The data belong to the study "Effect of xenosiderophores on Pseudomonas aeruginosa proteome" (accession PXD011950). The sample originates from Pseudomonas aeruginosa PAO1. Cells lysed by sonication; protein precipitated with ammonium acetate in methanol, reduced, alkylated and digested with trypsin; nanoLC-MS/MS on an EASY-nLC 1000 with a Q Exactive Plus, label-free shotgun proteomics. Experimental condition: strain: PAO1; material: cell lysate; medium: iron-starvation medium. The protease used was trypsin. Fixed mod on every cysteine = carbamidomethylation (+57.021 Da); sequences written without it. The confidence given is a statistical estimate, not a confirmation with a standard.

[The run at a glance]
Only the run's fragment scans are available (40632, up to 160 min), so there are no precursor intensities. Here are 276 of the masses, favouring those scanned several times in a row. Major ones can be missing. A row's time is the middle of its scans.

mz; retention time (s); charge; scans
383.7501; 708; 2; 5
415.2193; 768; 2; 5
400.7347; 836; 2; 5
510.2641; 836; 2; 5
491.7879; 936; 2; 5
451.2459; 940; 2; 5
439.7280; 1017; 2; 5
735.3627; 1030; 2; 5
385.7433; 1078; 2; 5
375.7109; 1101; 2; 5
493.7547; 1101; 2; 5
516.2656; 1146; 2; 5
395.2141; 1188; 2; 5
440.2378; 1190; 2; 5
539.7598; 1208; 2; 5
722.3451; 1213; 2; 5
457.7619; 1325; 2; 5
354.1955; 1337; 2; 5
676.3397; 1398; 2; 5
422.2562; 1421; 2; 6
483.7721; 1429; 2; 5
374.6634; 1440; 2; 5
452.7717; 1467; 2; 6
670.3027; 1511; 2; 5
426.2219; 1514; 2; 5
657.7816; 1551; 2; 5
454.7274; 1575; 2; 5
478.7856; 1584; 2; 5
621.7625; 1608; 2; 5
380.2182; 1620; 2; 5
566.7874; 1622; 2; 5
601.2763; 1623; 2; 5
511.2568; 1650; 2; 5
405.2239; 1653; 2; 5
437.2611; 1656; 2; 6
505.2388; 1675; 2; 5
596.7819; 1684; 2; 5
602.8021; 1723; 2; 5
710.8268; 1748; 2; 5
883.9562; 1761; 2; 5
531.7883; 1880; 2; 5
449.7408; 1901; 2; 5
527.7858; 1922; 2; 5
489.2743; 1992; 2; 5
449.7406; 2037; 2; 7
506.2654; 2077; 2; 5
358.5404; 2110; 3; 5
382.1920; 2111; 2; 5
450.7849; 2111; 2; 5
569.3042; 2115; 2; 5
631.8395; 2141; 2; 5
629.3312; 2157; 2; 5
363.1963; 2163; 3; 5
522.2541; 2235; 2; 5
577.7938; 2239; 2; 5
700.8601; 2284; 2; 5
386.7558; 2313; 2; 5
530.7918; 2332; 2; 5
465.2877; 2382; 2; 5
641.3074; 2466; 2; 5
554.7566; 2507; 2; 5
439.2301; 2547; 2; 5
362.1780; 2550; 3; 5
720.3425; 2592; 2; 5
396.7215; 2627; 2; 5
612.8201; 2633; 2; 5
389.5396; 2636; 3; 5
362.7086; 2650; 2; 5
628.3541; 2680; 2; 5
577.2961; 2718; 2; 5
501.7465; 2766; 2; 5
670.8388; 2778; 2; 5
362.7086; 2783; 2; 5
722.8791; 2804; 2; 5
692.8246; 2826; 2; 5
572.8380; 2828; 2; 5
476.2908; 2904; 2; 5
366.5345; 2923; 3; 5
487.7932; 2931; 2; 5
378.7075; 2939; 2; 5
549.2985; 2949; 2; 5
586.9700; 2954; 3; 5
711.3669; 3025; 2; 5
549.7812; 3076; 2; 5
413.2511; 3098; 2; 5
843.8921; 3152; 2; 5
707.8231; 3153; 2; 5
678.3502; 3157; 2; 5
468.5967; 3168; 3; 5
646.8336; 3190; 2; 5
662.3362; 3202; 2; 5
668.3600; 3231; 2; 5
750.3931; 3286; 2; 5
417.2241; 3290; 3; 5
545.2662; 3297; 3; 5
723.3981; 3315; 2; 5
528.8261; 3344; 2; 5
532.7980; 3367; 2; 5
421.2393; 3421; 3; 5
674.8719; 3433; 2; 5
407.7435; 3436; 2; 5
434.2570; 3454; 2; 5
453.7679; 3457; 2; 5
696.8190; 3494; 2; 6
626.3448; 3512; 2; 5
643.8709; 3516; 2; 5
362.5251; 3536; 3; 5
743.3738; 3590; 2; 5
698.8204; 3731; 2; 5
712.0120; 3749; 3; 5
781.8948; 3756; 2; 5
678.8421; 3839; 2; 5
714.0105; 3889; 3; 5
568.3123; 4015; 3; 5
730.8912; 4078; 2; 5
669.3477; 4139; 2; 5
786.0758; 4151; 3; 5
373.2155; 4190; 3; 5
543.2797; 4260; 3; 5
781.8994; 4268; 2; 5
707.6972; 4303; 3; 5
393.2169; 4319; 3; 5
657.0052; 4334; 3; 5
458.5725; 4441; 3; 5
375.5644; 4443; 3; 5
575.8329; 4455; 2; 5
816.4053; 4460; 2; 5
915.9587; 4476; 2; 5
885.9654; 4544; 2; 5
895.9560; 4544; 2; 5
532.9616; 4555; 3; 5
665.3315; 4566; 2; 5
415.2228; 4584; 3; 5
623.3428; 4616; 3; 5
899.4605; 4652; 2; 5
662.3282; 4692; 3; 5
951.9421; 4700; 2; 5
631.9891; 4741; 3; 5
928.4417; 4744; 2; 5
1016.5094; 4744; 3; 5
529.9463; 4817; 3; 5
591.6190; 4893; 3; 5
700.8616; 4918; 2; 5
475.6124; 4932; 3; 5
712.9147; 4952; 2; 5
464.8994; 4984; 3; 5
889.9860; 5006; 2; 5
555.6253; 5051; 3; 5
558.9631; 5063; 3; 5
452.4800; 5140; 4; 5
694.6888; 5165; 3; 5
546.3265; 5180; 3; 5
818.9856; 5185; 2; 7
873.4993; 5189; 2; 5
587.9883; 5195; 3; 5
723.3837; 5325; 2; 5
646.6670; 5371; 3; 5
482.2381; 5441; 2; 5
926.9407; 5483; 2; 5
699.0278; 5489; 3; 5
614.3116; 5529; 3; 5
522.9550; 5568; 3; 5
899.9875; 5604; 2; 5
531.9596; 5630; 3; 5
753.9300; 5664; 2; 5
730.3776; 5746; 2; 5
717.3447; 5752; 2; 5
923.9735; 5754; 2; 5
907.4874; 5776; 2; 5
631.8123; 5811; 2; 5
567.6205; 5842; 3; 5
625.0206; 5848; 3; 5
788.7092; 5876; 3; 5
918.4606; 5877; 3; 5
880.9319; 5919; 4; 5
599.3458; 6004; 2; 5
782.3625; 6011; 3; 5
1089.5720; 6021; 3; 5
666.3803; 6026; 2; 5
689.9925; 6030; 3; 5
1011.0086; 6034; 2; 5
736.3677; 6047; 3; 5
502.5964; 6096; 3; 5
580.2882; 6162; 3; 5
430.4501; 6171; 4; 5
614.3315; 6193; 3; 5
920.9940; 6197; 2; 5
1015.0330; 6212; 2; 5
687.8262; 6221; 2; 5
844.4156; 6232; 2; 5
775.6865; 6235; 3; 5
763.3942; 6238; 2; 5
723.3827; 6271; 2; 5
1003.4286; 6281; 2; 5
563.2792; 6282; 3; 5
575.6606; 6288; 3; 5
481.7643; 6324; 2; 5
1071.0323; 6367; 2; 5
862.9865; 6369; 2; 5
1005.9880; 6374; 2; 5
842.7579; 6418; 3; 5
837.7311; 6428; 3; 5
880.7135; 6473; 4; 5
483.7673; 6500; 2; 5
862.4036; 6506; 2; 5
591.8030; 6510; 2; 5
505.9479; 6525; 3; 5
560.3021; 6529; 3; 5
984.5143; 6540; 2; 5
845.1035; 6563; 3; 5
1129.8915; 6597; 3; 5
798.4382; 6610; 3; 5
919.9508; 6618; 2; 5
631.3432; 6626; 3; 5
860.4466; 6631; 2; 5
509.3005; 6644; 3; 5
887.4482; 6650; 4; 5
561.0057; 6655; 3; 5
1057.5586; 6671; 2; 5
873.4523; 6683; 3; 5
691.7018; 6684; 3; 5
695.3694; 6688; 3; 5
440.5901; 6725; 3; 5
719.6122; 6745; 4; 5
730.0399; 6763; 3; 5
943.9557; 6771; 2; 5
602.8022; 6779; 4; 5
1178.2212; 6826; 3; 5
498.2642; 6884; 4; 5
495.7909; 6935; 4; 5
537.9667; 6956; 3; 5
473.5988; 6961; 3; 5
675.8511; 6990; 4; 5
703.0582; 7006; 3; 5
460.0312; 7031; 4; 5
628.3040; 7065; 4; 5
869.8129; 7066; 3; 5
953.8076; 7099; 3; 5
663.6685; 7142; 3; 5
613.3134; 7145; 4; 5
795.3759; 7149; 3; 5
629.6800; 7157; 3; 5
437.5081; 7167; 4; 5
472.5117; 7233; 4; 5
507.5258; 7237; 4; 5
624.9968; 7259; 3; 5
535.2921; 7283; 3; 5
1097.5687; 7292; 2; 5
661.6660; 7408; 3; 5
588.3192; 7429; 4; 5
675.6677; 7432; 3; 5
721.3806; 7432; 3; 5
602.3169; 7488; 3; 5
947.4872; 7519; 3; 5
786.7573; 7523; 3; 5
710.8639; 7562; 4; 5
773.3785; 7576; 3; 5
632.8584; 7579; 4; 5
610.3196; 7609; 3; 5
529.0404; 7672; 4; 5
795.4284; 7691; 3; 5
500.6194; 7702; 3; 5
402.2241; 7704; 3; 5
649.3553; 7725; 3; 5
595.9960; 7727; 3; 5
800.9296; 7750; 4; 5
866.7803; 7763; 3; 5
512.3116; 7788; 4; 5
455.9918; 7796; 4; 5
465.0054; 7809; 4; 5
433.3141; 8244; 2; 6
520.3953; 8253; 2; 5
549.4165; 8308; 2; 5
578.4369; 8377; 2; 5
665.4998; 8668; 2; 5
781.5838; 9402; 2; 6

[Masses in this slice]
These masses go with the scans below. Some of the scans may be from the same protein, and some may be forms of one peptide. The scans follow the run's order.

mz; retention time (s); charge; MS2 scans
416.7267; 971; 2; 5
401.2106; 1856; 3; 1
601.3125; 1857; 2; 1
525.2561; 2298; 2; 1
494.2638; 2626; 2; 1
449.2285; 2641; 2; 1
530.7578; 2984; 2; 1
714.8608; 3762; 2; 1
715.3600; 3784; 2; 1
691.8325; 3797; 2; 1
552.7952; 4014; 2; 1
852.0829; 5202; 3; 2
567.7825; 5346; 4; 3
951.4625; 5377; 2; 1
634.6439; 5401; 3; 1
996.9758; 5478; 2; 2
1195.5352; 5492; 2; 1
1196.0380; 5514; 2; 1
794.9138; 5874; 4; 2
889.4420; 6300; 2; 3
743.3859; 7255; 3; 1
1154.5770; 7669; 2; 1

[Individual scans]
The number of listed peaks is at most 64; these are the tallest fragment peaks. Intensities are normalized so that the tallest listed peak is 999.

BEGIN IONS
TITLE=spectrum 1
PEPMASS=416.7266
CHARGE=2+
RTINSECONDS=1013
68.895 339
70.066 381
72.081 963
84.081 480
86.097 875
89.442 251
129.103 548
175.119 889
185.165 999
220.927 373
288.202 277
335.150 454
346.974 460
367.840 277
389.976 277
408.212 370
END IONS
Fragment matches: none made
Matches: no confident match

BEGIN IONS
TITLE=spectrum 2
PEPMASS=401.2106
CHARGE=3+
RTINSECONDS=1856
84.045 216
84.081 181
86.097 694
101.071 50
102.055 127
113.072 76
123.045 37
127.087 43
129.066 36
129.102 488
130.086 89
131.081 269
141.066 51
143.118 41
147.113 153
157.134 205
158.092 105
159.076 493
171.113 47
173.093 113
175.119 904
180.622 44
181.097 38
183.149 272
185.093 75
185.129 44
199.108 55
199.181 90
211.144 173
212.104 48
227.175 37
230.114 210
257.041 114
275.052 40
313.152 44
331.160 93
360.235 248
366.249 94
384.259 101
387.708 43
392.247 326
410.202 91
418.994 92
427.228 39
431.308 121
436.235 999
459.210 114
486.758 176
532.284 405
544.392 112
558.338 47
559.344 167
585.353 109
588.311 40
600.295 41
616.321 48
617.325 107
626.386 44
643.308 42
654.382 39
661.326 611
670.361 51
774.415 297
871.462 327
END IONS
Fragment matches: y8++ = 436.235; y1 = 175.119; Imm-L/I = 86.097; y6 = 661.326; b2 = 159.076; y5 = 532.284; y8 = 871.462; y7 = 774.415; internal-PL-CO = 183.149; a2 = 131.081; y3 = 360.235; Imm-E-H2O = 84.045; b3 = 230.114; Imm-K-NH3 = 84.081; y9++ = 486.758; internal-PL = 211.144; Imm-E = 102.055; internal-AT = 173.093; y1-NH3 = 158.092; b4 = 331.160; b5-H2O = 410.202; internal-TP = 199.108; b2-H2O = 141.066; internal-GA-CO = 101.071; b3-H2O = 212.104; internal-TP-CO = 171.113; y3++ = 180.622; b4-H2O = 313.152; y7++ = 387.708; y8-H2O++ = 427.228; internal-TP-H2O = 181.097; internal-GA = 129.066
Matches: {"TGATPLEGDGKR": "99%"}
Source protein: Probable oxidoreductase (PA0853, Q9I588)

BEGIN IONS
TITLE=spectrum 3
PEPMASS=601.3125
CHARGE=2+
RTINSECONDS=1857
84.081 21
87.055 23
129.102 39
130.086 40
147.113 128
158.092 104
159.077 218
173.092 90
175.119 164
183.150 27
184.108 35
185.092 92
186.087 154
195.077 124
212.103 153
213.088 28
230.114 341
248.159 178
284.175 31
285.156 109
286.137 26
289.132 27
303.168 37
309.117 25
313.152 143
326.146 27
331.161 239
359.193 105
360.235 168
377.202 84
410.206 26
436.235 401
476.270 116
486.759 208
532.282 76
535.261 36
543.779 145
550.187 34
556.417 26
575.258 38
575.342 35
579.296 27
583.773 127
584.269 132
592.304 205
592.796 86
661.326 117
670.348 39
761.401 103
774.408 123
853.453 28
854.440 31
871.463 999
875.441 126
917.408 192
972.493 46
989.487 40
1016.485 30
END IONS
The same neutral mass as scan 2, at another charge and at about the same time. The peaks in common include scan 2's y1, y3, y5, y6, y7, y8, y8++ and y9++.
Fragment matches: y8 = 871.463; y8++ = 436.235; b3 = 230.114; b4 = 331.161; b2 = 159.077; y9++ = 486.759; p-H2O++ = 592.304; y3 = 360.235; y1 = 175.119; b3-H2O = 212.103; b4-H2O = 313.152; y7 = 774.408; y6 = 661.326; y1-NH3 = 158.092; internal-AT = 173.092; p-NH3++ = 592.796; y5 = 532.282; a4 = 303.168; y8-NH3 = 854.440; y8-H2O = 853.453; b5-H2O = 410.206; Imm-K-NH3 = 84.081
Matches: {"TGATPLEGDGKR": "99%"}
Source protein: Probable oxidoreductase (PA0853, Q9I588)
Likely interfering peptide: NPNNGEVVETK (2+), giving y1 = 147.113; y2 = 248.159; b3 = 326.146; y3 = 377.202; y4 = 476.270; y5 = 575.342; y7 = 761.401; y8 = 875.441; y9 = 989.487

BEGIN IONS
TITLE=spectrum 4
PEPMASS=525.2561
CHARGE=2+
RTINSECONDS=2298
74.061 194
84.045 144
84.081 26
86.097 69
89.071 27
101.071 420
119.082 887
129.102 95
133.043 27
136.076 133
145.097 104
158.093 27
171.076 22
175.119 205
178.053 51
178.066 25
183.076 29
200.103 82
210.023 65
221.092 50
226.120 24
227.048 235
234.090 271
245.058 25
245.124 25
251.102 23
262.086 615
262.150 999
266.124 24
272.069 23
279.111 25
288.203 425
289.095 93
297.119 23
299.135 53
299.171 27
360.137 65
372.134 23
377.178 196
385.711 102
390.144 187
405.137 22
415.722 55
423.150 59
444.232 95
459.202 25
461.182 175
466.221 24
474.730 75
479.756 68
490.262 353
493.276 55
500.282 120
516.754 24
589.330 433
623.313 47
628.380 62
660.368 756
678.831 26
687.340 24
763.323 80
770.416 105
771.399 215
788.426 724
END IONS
Fragment matches: y2 = 262.150; y6 = 660.368; y7 = 788.426; b2 = 262.086; y5 = 589.330; Imm-Q = 101.071; y4 = 490.262; a2 = 234.090; y7-NH3 = 771.399; y1 = 175.119; y3 = 377.178; a1 = 74.061; b3 = 390.144; b4 = 461.182; Imm-Q-NH3 = 84.045; y7-H2O = 770.416; y7-H2O++ = 385.711; internal-CQ = 289.095; internal-QA = 200.103; y8++ = 474.730; Imm-L/I = 86.097; Imm-C(cam) = 133.043; y1-NH3 = 158.093; internal-QAV = 299.171; internal-CQAV = 459.202; y2-NH3 = 245.124; y8-NH3++ = 466.221; b3-H2O = 372.134
Matches: {"TCQAVIDSR": "99%"}
Source protein: Histidinol-phosphate aminotransferase 1 (hisC1, Q9HVX0)

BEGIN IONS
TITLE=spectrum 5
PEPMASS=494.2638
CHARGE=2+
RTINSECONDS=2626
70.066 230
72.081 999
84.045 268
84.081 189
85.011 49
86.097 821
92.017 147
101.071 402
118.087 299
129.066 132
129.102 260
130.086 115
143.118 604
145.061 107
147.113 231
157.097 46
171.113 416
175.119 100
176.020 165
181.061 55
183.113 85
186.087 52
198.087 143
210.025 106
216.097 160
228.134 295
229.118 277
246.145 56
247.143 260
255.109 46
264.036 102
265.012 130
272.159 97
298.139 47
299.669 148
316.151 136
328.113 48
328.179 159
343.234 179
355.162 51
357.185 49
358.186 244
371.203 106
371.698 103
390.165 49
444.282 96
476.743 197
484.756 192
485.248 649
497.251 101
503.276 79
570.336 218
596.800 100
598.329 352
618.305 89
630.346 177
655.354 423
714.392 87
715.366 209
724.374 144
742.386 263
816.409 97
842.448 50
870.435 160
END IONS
Fragment matches: Imm-V = 72.081; Imm-L/I = 86.097; b4 = 485.248; internal-LG-CO = 143.118; b6 = 655.354; internal-LG = 171.113; Imm-Q = 101.071; b5 = 598.329; y1 = 118.087; y2-H2O = 228.134; y2-NH3 = 229.118; Imm-E-H2O = 84.045; b7 = 742.386; a5 = 570.336; internal-SQ = 216.097; b8 = 870.435; b6++ = 328.179; b5++ = 299.669; b7-H2O = 724.374; internal-SQ-H2O = 198.087; y3-NH3 = 316.151; internal-GS = 145.061; b7++ = 371.698; a7 = 714.392; y5 = 503.276; y2 = 246.145; a8 = 842.448; b3 = 357.185
Matches: {"RAEQLGSQV": "99%"}
Source protein: Probable oxidoreductase (PA0853, Q9I588)

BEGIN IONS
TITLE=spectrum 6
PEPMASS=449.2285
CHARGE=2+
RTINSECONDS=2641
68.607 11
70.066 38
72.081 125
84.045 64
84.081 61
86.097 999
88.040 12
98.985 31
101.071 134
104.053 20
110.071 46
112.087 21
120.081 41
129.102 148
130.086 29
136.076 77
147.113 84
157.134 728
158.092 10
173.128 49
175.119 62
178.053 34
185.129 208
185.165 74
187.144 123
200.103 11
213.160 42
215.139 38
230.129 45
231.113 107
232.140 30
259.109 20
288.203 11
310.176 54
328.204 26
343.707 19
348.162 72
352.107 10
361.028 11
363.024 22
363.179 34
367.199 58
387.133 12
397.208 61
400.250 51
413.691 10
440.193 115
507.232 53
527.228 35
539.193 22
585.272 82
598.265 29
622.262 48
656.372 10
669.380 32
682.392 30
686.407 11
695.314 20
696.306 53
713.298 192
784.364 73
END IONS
Fragment matches: Imm-L/I = 86.097; a2 = 157.134; b2 = 185.129; y1-H2O = 129.102; Imm-Q = 101.071; y1 = 147.113; y5 = 585.272; Imm-Y = 136.076; y7 = 784.364; y6-H2O++ = 348.162; Imm-Q-NH3 = 84.045; Imm-K-NH3 = 84.081; y3 = 397.208; y2 = 310.176; y6-NH3 = 696.306; y1-NH3 = 130.086; Imm-M = 104.053; y6-H2O = 695.314; internal-AQ = 200.103
Matches: {"LAQGMSYK": "99%"}
Source protein: Leucine dehydrogenase (ldh, Q9HYI7)

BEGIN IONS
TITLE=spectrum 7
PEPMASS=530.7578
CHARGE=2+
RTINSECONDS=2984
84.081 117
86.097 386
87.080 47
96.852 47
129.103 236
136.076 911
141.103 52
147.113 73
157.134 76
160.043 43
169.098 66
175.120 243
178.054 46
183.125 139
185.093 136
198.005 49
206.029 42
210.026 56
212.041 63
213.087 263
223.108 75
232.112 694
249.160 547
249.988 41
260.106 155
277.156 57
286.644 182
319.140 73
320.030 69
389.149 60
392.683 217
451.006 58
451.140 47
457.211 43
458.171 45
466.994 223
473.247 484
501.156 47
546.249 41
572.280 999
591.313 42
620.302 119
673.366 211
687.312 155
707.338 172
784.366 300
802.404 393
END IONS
Fragment matches: y5 = 572.280; Imm-Y = 136.076; a2 = 249.160; Imm-L/I = 86.097; y7 = 784.366; internal-PD = 213.087; y1 = 175.120; y7++ = 392.683; y5++ = 286.644; y6 = 687.312; internal-PD-CO = 185.093; b2 = 277.156
Matches: {"LYPDPNGER": "95%"}
Source protein: Histidinol-phosphate aminotransferase 1 (hisC1, Q9HVX0)
Likely interfering peptide: CVESLPGSGR (2+), giving b2 = 260.106; b3 = 389.149; y5 = 473.247; y7 = 673.366; y8 = 802.404

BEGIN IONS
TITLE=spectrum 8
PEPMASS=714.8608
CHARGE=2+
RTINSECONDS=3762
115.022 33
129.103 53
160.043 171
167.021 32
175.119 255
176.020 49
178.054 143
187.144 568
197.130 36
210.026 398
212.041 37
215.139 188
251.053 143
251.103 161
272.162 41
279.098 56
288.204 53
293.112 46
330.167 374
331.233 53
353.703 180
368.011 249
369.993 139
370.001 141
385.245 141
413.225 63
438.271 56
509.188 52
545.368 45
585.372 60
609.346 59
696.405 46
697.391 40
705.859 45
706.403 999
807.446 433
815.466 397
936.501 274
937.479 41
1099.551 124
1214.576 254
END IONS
Fragment matches: y6 = 706.403; a2 = 187.144; y7 = 807.446; b3 = 330.167; y1 = 175.119; y10 = 1214.576; b2 = 215.139; y6++ = 353.703; internal-DY-CO = 251.103; y9 = 1099.551; y3 = 413.225; y5 = 609.346; internal-DY = 279.098; internal-DYET = 509.188; internal-YE = 293.112; p-H2O++ = 705.859; b2-H2O = 197.130
Matches: {"TLDYETPPVTHR": "99%"}
Source protein: UPF0246 protein PA3539 (PA3539, Q9HY72) (or a close relative)

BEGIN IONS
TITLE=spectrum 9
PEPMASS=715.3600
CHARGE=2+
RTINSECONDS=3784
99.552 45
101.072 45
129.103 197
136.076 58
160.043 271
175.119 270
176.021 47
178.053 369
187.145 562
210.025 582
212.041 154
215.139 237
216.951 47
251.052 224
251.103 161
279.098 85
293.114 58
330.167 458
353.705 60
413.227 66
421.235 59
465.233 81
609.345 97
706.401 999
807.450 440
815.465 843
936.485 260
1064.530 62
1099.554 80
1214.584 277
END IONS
Fragment matches: y6 = 706.401; a2 = 187.145; b3 = 330.167; y7 = 807.450; y10 = 1214.584; y1 = 175.119; y8 = 936.485; b2 = 215.139; internal-DY-CO = 251.103; y5 = 609.345; internal-DY = 279.098; y9 = 1099.554; y3 = 413.227; y6++ = 353.705; internal-YE = 293.114; Imm-Y = 136.076
Matches: {"TLDYETPPVTHR picked at isotope +1": "99%"}
Source protein: UPF0246 protein PA3539 (PA3539, Q9HY72) (or a close relative)

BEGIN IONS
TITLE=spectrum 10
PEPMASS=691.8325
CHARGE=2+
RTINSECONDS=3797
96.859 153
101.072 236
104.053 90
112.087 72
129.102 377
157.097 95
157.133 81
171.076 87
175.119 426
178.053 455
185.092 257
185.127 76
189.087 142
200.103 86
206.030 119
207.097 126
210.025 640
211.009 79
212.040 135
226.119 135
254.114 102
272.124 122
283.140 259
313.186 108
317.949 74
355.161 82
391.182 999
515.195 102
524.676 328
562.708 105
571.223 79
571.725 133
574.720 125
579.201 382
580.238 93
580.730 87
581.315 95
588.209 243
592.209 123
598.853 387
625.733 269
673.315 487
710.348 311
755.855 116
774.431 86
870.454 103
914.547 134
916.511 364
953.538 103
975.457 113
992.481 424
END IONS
Fragment matches: y4 = 391.182; y7 = 673.315; b11 = 992.481; b8 = 710.348; internal-QGP = 283.140; a2 = 101.072; y2-H2O = 189.087; y2 = 207.097; internal-PSS = 272.124; b11-NH3 = 975.457; internal-PSS-H2O = 254.114
Matches: {"AGQGPLGEPGQPSST": "90%"}
Source protein: PilZ domain-containing protein (PA2989, Q9HZL5)

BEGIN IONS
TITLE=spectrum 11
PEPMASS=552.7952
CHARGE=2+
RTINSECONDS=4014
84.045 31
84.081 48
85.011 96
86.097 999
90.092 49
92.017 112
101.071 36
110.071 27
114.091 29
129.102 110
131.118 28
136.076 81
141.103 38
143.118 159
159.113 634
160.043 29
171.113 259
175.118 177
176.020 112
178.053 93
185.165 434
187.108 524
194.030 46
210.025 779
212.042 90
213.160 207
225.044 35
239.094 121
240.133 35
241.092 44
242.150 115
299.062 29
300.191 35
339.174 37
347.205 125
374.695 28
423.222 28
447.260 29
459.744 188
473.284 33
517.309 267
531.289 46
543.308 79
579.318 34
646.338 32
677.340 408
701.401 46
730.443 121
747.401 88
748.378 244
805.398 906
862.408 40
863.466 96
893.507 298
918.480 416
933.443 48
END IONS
Fragment matches: Imm-L/I = 86.097; y8 = 805.398; a2 = 159.113; b2 = 187.108; internal-VL-CO = 185.165; y9 = 918.480; y6 = 677.340; y5 = 517.309; internal-LG = 171.113; y7 = 748.378; internal-VL = 213.160; y9++ = 459.744; y1 = 175.118; internal-LG-CO = 143.118; y3 = 347.205; internal-LGA = 242.150; y6++ = 339.174; b3 = 300.191; y7++ = 374.695
Matches: {"SVLGACGIATR": "99%"}
Source protein: Probable oxidoreductase (PA0853, Q9I588)

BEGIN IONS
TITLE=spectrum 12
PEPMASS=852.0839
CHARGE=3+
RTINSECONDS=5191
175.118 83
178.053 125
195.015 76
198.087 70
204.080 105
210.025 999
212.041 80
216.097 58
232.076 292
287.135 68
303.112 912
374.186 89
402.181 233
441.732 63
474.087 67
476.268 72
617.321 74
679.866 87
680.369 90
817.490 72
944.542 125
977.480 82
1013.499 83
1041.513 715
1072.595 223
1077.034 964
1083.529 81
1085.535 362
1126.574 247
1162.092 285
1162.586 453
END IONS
Fragment matches: y20++ = 1077.034; b3 = 303.112; y19++ = 1041.513; y22++ 13C = 1162.586; b2 = 232.076; y22++ = 1162.092; y21++ = 1126.574; b4 = 402.181; a2 = 204.080; a4 = 374.186; y9-H2O = 1013.499; y1 = 175.118; y17++ = 977.480; y5 = 617.321
Matches: {"CAAVAGAANNQLERPEVADELEAR": "90%"}
Source protein: Leucine dehydrogenase (ldh, Q9HYI7)

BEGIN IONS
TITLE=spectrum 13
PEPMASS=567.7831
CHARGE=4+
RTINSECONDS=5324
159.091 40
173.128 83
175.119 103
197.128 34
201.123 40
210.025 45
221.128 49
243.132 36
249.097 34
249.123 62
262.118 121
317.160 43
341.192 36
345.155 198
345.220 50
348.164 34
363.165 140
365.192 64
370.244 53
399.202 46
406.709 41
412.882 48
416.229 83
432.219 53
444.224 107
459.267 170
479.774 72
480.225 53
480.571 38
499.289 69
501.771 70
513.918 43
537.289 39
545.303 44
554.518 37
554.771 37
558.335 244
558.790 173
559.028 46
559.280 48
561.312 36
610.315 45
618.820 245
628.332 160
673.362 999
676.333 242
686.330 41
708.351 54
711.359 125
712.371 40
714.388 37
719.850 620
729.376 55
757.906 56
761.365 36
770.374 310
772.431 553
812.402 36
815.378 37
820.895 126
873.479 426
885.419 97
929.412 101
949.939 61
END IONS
Fragment matches: none made
Matches: unidentified

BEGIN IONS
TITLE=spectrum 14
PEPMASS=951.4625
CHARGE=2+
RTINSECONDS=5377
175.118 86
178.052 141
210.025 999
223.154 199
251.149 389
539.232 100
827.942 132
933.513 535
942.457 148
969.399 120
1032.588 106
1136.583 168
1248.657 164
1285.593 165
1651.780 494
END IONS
Fragment matches: y8 = 933.513; y14 = 1651.780; b2 = 251.149; a2 = 223.154; y11 = 1248.657; p-H2O++ = 942.457; b8 = 969.399; y9 = 1032.588; b4 = 539.232; y1 = 175.118
Matches: {"HLCQDSEVPVQSFVTR": "90%"}
Source protein: Probable M18 family aminopeptidase 2 (apeB, Q9HYZ3)

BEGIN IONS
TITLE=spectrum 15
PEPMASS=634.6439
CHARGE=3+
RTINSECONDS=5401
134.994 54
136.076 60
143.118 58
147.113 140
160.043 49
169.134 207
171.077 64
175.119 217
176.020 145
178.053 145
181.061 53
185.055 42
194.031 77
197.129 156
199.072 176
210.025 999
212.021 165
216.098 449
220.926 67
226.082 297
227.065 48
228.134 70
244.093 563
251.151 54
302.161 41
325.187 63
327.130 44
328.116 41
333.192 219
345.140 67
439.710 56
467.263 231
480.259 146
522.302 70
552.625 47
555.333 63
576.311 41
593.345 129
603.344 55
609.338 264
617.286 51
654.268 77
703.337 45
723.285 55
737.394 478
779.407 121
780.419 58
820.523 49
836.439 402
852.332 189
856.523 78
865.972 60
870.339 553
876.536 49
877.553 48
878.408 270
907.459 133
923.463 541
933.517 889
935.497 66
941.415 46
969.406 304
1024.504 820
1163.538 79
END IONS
The same neutral mass as scan 14, at another charge and at about the same time. Shared peaks include scan 14's b2, b8, y1 and y8.
Fragment matches: y8 = 933.517; b7 = 870.339; y6 = 737.394; b8 = 969.406; y5 = 609.338; y8++ = 467.263; y1 = 175.119; b7-H2O = 852.332; b5 = 654.268; y4 = 522.302; internal-PVQ = 325.187; b6-H2O = 723.285; b2 = 251.151; a8 = 941.415
Matches: {"HLCQDSEVPVQSFVTR": "99%"}
Source protein: Probable M18 family aminopeptidase 2 (apeB, Q9HYZ3)

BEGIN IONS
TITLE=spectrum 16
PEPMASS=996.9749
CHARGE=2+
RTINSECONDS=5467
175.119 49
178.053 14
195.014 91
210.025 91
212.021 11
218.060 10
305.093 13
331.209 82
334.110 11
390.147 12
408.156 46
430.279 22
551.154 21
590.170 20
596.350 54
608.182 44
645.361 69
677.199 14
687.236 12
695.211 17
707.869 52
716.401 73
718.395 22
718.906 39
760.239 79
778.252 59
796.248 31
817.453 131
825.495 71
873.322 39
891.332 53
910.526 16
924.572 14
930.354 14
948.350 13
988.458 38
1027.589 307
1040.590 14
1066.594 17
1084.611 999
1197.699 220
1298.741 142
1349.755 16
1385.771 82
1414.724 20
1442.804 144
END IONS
Fragment matches: y11 = 1084.611; y10 = 1027.589; y12 = 1197.699; y15 = 1442.804; y13 = 1298.741; y8 = 817.453; y14 = 1385.771; y3 = 331.209; y7 = 716.401; y6 = 645.361; b8-H2O = 778.252; b9-H2O = 891.332; y1 = 175.119; b6 = 608.182; p-NH3++ = 988.458; b8 = 796.248; y4 = 430.279; b5 = 551.154; b6-H2O = 590.170; y11-H2O = 1066.594; b7 = 695.211; b7-H2O = 677.199; internal-CGS = 305.093; b10-H2O = 948.350; b3 = 334.110; internal-GC = 218.060
Matches: {"SDMGCGSTIGPITASQVGVR": "99%"}
Source protein: Probable M18 family aminopeptidase 2 (apeB, Q9HYZ3)

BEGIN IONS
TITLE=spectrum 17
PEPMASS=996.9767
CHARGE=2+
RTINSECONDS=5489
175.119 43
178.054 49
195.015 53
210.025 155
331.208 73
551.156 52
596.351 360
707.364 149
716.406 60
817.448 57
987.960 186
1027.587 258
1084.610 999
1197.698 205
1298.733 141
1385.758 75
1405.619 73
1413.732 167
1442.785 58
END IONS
Same precursor as scan 16 and at about the same time. Shared peaks include scan 16's y7, y8, y10, y11, y12, y13, y14 and y15.
Fragment matches: y11 = 1084.610; y10 = 1027.587; y12 = 1197.698; p-H2O++ = 987.960; y13 = 1298.733; y14 = 1385.758; y3 = 331.208; y7 = 716.406; y15 = 1442.785; y8 = 817.448; b5 = 551.156; y1 = 175.119
Matches: {"SDMGCGSTIGPITASQVGVR": "99%"}
Source protein: Probable M18 family aminopeptidase 2 (apeB, Q9HYZ3)

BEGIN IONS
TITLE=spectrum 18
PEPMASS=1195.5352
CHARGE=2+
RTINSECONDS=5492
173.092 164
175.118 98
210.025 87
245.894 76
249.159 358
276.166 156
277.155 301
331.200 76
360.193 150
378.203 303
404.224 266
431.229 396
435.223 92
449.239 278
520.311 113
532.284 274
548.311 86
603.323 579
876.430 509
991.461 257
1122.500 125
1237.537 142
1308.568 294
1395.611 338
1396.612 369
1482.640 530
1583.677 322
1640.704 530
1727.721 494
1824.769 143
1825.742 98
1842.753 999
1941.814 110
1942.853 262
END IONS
Fragment matches: y17 = 1842.753; y5 = 603.323; y13 = 1482.640; y15 = 1640.704; y7 = 876.430; y16 = 1727.721; b4-H2O = 431.229; y12 13C = 1396.612; a2 = 249.159; y12 = 1395.611; y14 = 1583.677; b3 = 378.203; b2 = 277.155; y11 = 1308.568; b4 = 449.239; y4 = 532.284; y3 = 404.224; y8 = 991.461; internal-TA = 173.092; y2 = 276.166; b3-H2O = 360.193; y17-H2O = 1824.769; y10 = 1237.537; y9 = 1122.500; a5 = 520.311; y18 = 1941.814; y17-NH3 = 1825.742; y1 = 175.118; b5 = 548.311
Matches: {"YITAVDSGTSSADMDCIAQQTR": "99%"}
Source protein: Leucine dehydrogenase (ldh, Q9HYI7)

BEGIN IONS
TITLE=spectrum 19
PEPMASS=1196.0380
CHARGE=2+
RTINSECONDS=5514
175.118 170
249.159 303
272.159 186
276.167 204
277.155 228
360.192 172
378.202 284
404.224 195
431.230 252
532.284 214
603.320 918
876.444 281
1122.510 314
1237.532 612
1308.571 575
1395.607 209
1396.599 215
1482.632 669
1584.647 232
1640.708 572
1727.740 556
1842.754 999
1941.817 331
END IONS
Fragment matches: y17 = 1842.754; y5 = 603.320; y13 = 1482.632; y10 = 1237.532; y11 = 1308.571; y15 = 1640.708; y16 = 1727.740; y18 = 1941.817; y9 = 1122.510; a2 = 249.159; b3 = 378.202; y7 = 876.444; b4-H2O = 431.230; b2 = 277.155; y12 13C = 1396.599; y4 = 532.284; y12 = 1395.607; y2 = 276.167; y3 = 404.224; internal-TAV = 272.159; b3-H2O = 360.192; y1 = 175.118
Matches: {"YITAVDSGTSSADMDCIAQQTR picked at isotope +1": "99%"}
Source protein: Leucine dehydrogenase (ldh, Q9HYI7)

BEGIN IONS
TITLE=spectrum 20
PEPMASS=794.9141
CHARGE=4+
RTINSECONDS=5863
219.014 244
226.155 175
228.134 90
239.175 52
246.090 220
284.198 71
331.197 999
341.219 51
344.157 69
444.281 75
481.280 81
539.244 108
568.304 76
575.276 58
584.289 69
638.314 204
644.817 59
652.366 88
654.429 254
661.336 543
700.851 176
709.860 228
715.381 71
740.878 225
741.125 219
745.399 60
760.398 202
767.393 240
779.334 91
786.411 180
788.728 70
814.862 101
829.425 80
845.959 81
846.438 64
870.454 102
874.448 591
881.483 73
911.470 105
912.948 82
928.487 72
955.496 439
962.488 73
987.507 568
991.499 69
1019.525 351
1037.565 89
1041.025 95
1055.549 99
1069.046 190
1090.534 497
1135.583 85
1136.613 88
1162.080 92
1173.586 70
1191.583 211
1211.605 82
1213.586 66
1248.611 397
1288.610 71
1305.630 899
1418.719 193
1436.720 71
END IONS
Fragment matches: none made
Matches: unknown

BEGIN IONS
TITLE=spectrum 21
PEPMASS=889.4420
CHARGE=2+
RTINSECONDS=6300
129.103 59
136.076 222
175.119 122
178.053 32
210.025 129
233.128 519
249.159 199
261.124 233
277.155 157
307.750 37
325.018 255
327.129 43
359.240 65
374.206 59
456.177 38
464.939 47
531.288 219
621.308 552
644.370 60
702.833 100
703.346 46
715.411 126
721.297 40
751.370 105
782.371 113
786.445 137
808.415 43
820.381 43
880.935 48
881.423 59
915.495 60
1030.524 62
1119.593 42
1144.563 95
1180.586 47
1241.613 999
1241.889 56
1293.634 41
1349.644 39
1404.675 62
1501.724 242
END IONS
Fragment matches: y12 = 1241.613; y12++ = 621.308; internal-PY-CO = 233.128; y14 = 1501.724; internal-PY = 261.124; Imm-Y = 136.076; y5 = 531.288; a2 = 249.159; b2 = 277.155; y8 = 786.445; y7 = 715.411; y1 = 175.119; y14++ = 751.370; y13++ = 702.833; y11 = 1144.563; y3 = 359.240; y10 = 1030.524; y13 = 1404.675; y9 = 915.495; y6 = 644.370; b3 = 374.206; p-NH3++ = 880.935; internal-PND = 327.129
Matches: {"YLPYPNDEAAIGDAIR": "99%"}
Source protein: Leucine dehydrogenase (ldh, Q9HYI7)

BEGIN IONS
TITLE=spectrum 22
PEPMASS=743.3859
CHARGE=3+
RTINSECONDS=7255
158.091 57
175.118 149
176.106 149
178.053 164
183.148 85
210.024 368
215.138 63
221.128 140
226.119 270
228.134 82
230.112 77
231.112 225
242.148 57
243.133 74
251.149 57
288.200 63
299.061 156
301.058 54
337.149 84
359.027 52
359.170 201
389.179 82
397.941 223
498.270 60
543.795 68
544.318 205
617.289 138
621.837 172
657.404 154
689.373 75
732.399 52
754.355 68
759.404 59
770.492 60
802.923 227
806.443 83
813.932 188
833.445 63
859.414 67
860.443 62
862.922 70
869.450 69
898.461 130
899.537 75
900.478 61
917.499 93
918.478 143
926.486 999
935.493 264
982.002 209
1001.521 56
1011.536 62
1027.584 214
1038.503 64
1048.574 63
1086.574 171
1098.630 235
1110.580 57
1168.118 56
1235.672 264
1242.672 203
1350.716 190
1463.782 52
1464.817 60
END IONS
Fragment matches: y15++ = 926.486; internal-QP = 226.119; y10 = 1235.672; y9 = 1098.630; b2-H2O = 231.112; y8 = 1027.584; y16-NH3++ = 982.002; y4 = 544.318; b3-H2O = 359.170; y11 = 1350.716; y13++ = 813.932; y5 = 657.404; y1 = 175.118; a2 = 221.128; internal-PQYLD = 617.289; y15-H2O++ = 917.499; internal-PQY = 389.179; internal-TQ = 230.112; y7 = 899.537; internal-EL = 243.133; y14-NH3++ = 869.450; y2 = 288.200; internal-EL-CO = 215.138; b7-H2O = 860.443; y6 = 770.492; internal-IQ = 242.148; y1-NH3 = 158.091; y12 = 1463.782; y12++ = 732.399
Matches: {"FTQPQYLDHAQELIQQLR": "99%"}
Source protein: UPF0246 protein PA3539 (PA3539, Q9HY72) (or a close relative)

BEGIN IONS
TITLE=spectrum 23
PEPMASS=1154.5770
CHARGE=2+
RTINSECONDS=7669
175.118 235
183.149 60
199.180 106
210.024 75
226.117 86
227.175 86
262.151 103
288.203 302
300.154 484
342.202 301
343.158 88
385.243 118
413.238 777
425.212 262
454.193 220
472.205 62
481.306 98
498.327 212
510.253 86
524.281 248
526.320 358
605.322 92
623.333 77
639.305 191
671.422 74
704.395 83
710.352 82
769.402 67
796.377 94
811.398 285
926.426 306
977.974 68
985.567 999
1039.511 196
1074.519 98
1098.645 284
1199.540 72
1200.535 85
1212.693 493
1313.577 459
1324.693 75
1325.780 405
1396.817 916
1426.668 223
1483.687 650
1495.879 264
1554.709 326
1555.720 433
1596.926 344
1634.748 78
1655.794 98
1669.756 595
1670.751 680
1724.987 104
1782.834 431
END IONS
Fragment matches: b4 = 413.238; y15 13C = 1670.751; y13 = 1483.687; y15 = 1669.756; internal-LDA = 300.154; y11 = 1313.577; y14 13C = 1555.720; y16 = 1782.834; b5 = 526.320; y14 = 1554.709; y8 = 926.426; b3 = 342.202; y7 = 811.398; y3 = 425.212; y4 = 524.281; y1 = 175.118; y12 = 1426.668; a5 = 498.327; y9 = 1039.511; y5 = 639.305; a4 = 385.243; a2 = 199.180; y2 = 262.151; b2 = 227.175; y10 13C = 1200.535; y6 = 710.352; y10 = 1199.540
Matches: {"LLDALLDAGLNCIDTADVYSR": "99%"}
Source protein: Probable oxidoreductase (PA3795, Q9HXK2)
Likely interfering peptide: EIDGGLQTVALNLPAIVTTDLR (2+), giving y2 = 288.203; b5 = 472.205; y5 = 605.322; y6 = 704.395; y9 = 985.567; y10 = 1098.645; y11 = 1212.693; y12 = 1325.780; y13 = 1396.817; y14 = 1495.879; y15 = 1596.926; y16 = 1724.987

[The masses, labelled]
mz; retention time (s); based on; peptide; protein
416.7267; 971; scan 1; not assigned; -
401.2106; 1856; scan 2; TGATPLEGDGKR; Probable oxidoreductase (Q9I588)
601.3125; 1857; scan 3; TGATPLEGDGKR; Probable oxidoreductase (Q9I588)
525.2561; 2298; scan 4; TCQAVIDSR; hisC1
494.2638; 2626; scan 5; RAEQLGSQV; Probable oxidoreductase (Q9I588)
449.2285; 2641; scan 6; LAQGMSYK; ldh
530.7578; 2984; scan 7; LYPDPNGER; hisC1
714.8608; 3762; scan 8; TLDYETPPVTHR; PA3539 (or a close relative)
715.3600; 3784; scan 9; TLDYETPPVTHR picked at isotope +1; PA3539 (or a close relative)
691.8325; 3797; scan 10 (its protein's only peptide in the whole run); AGQGPLGEPGQPSST; PilZ domain-containing protein (Q9HZL5) (rests on one peptide)
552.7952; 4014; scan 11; SVLGACGIATR; Probable oxidoreductase (Q9I588)
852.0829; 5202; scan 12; CAAVAGAANNQLERPEVADELEAR; ldh
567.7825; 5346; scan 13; not assigned; -
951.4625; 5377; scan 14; HLCQDSEVPVQSFVTR; apeB
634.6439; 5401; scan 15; HLCQDSEVPVQSFVTR; apeB
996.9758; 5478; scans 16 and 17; SDMGCGSTIGPITASQVGVR; apeB
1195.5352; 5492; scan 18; YITAVDSGTSSADMDCIAQQTR; ldh
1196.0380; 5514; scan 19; YITAVDSGTSSADMDCIAQQTR picked at isotope +1; ldh
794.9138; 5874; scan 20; not assigned; -
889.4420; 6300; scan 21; YLPYPNDEAAIGDAIR; ldh
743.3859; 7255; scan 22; FTQPQYLDHAQELIQQLR; PA3539 (or a close relative)
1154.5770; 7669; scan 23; LLDALLDAGLNCIDTADVYSR; Probable oxidoreductase (Q9HXK2)

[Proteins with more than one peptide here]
- Scans 2, 3, 5 and 11: 3 peptides of Probable oxidoreductase (PA0853, Q9I588). These scans cover residues 7-18, 167-177 and 199-207 of its 207 residues.
- Scans 4 and 7: 2 peptides of Histidinol-phosphate aminotransferase 1 (hisC1, Q9HVX0). These scans cover residues 56-64 and 265-273 of its 351 residues.
- Scans 6, 12, 18, 19 and 21: 4 peptides of Leucine dehydrogenase (ldh, Q9HYI7). These scans cover residues 43-66, 108-129 and 247-270 of its 341 residues.
- Scans 8, 9 and 22: 2 peptides of UPF0246 protein PA3539 (PA3539, Q9HY72). These scans cover residues 10-39 of its 259 residues. Each could also come from a close relative.
- Scans 14, 15, 16 and 17: 2 peptides of Probable M18 family aminopeptidase 2 (apeB, Q9HYZ3). These scans cover residues 354-389 of its 429 residues.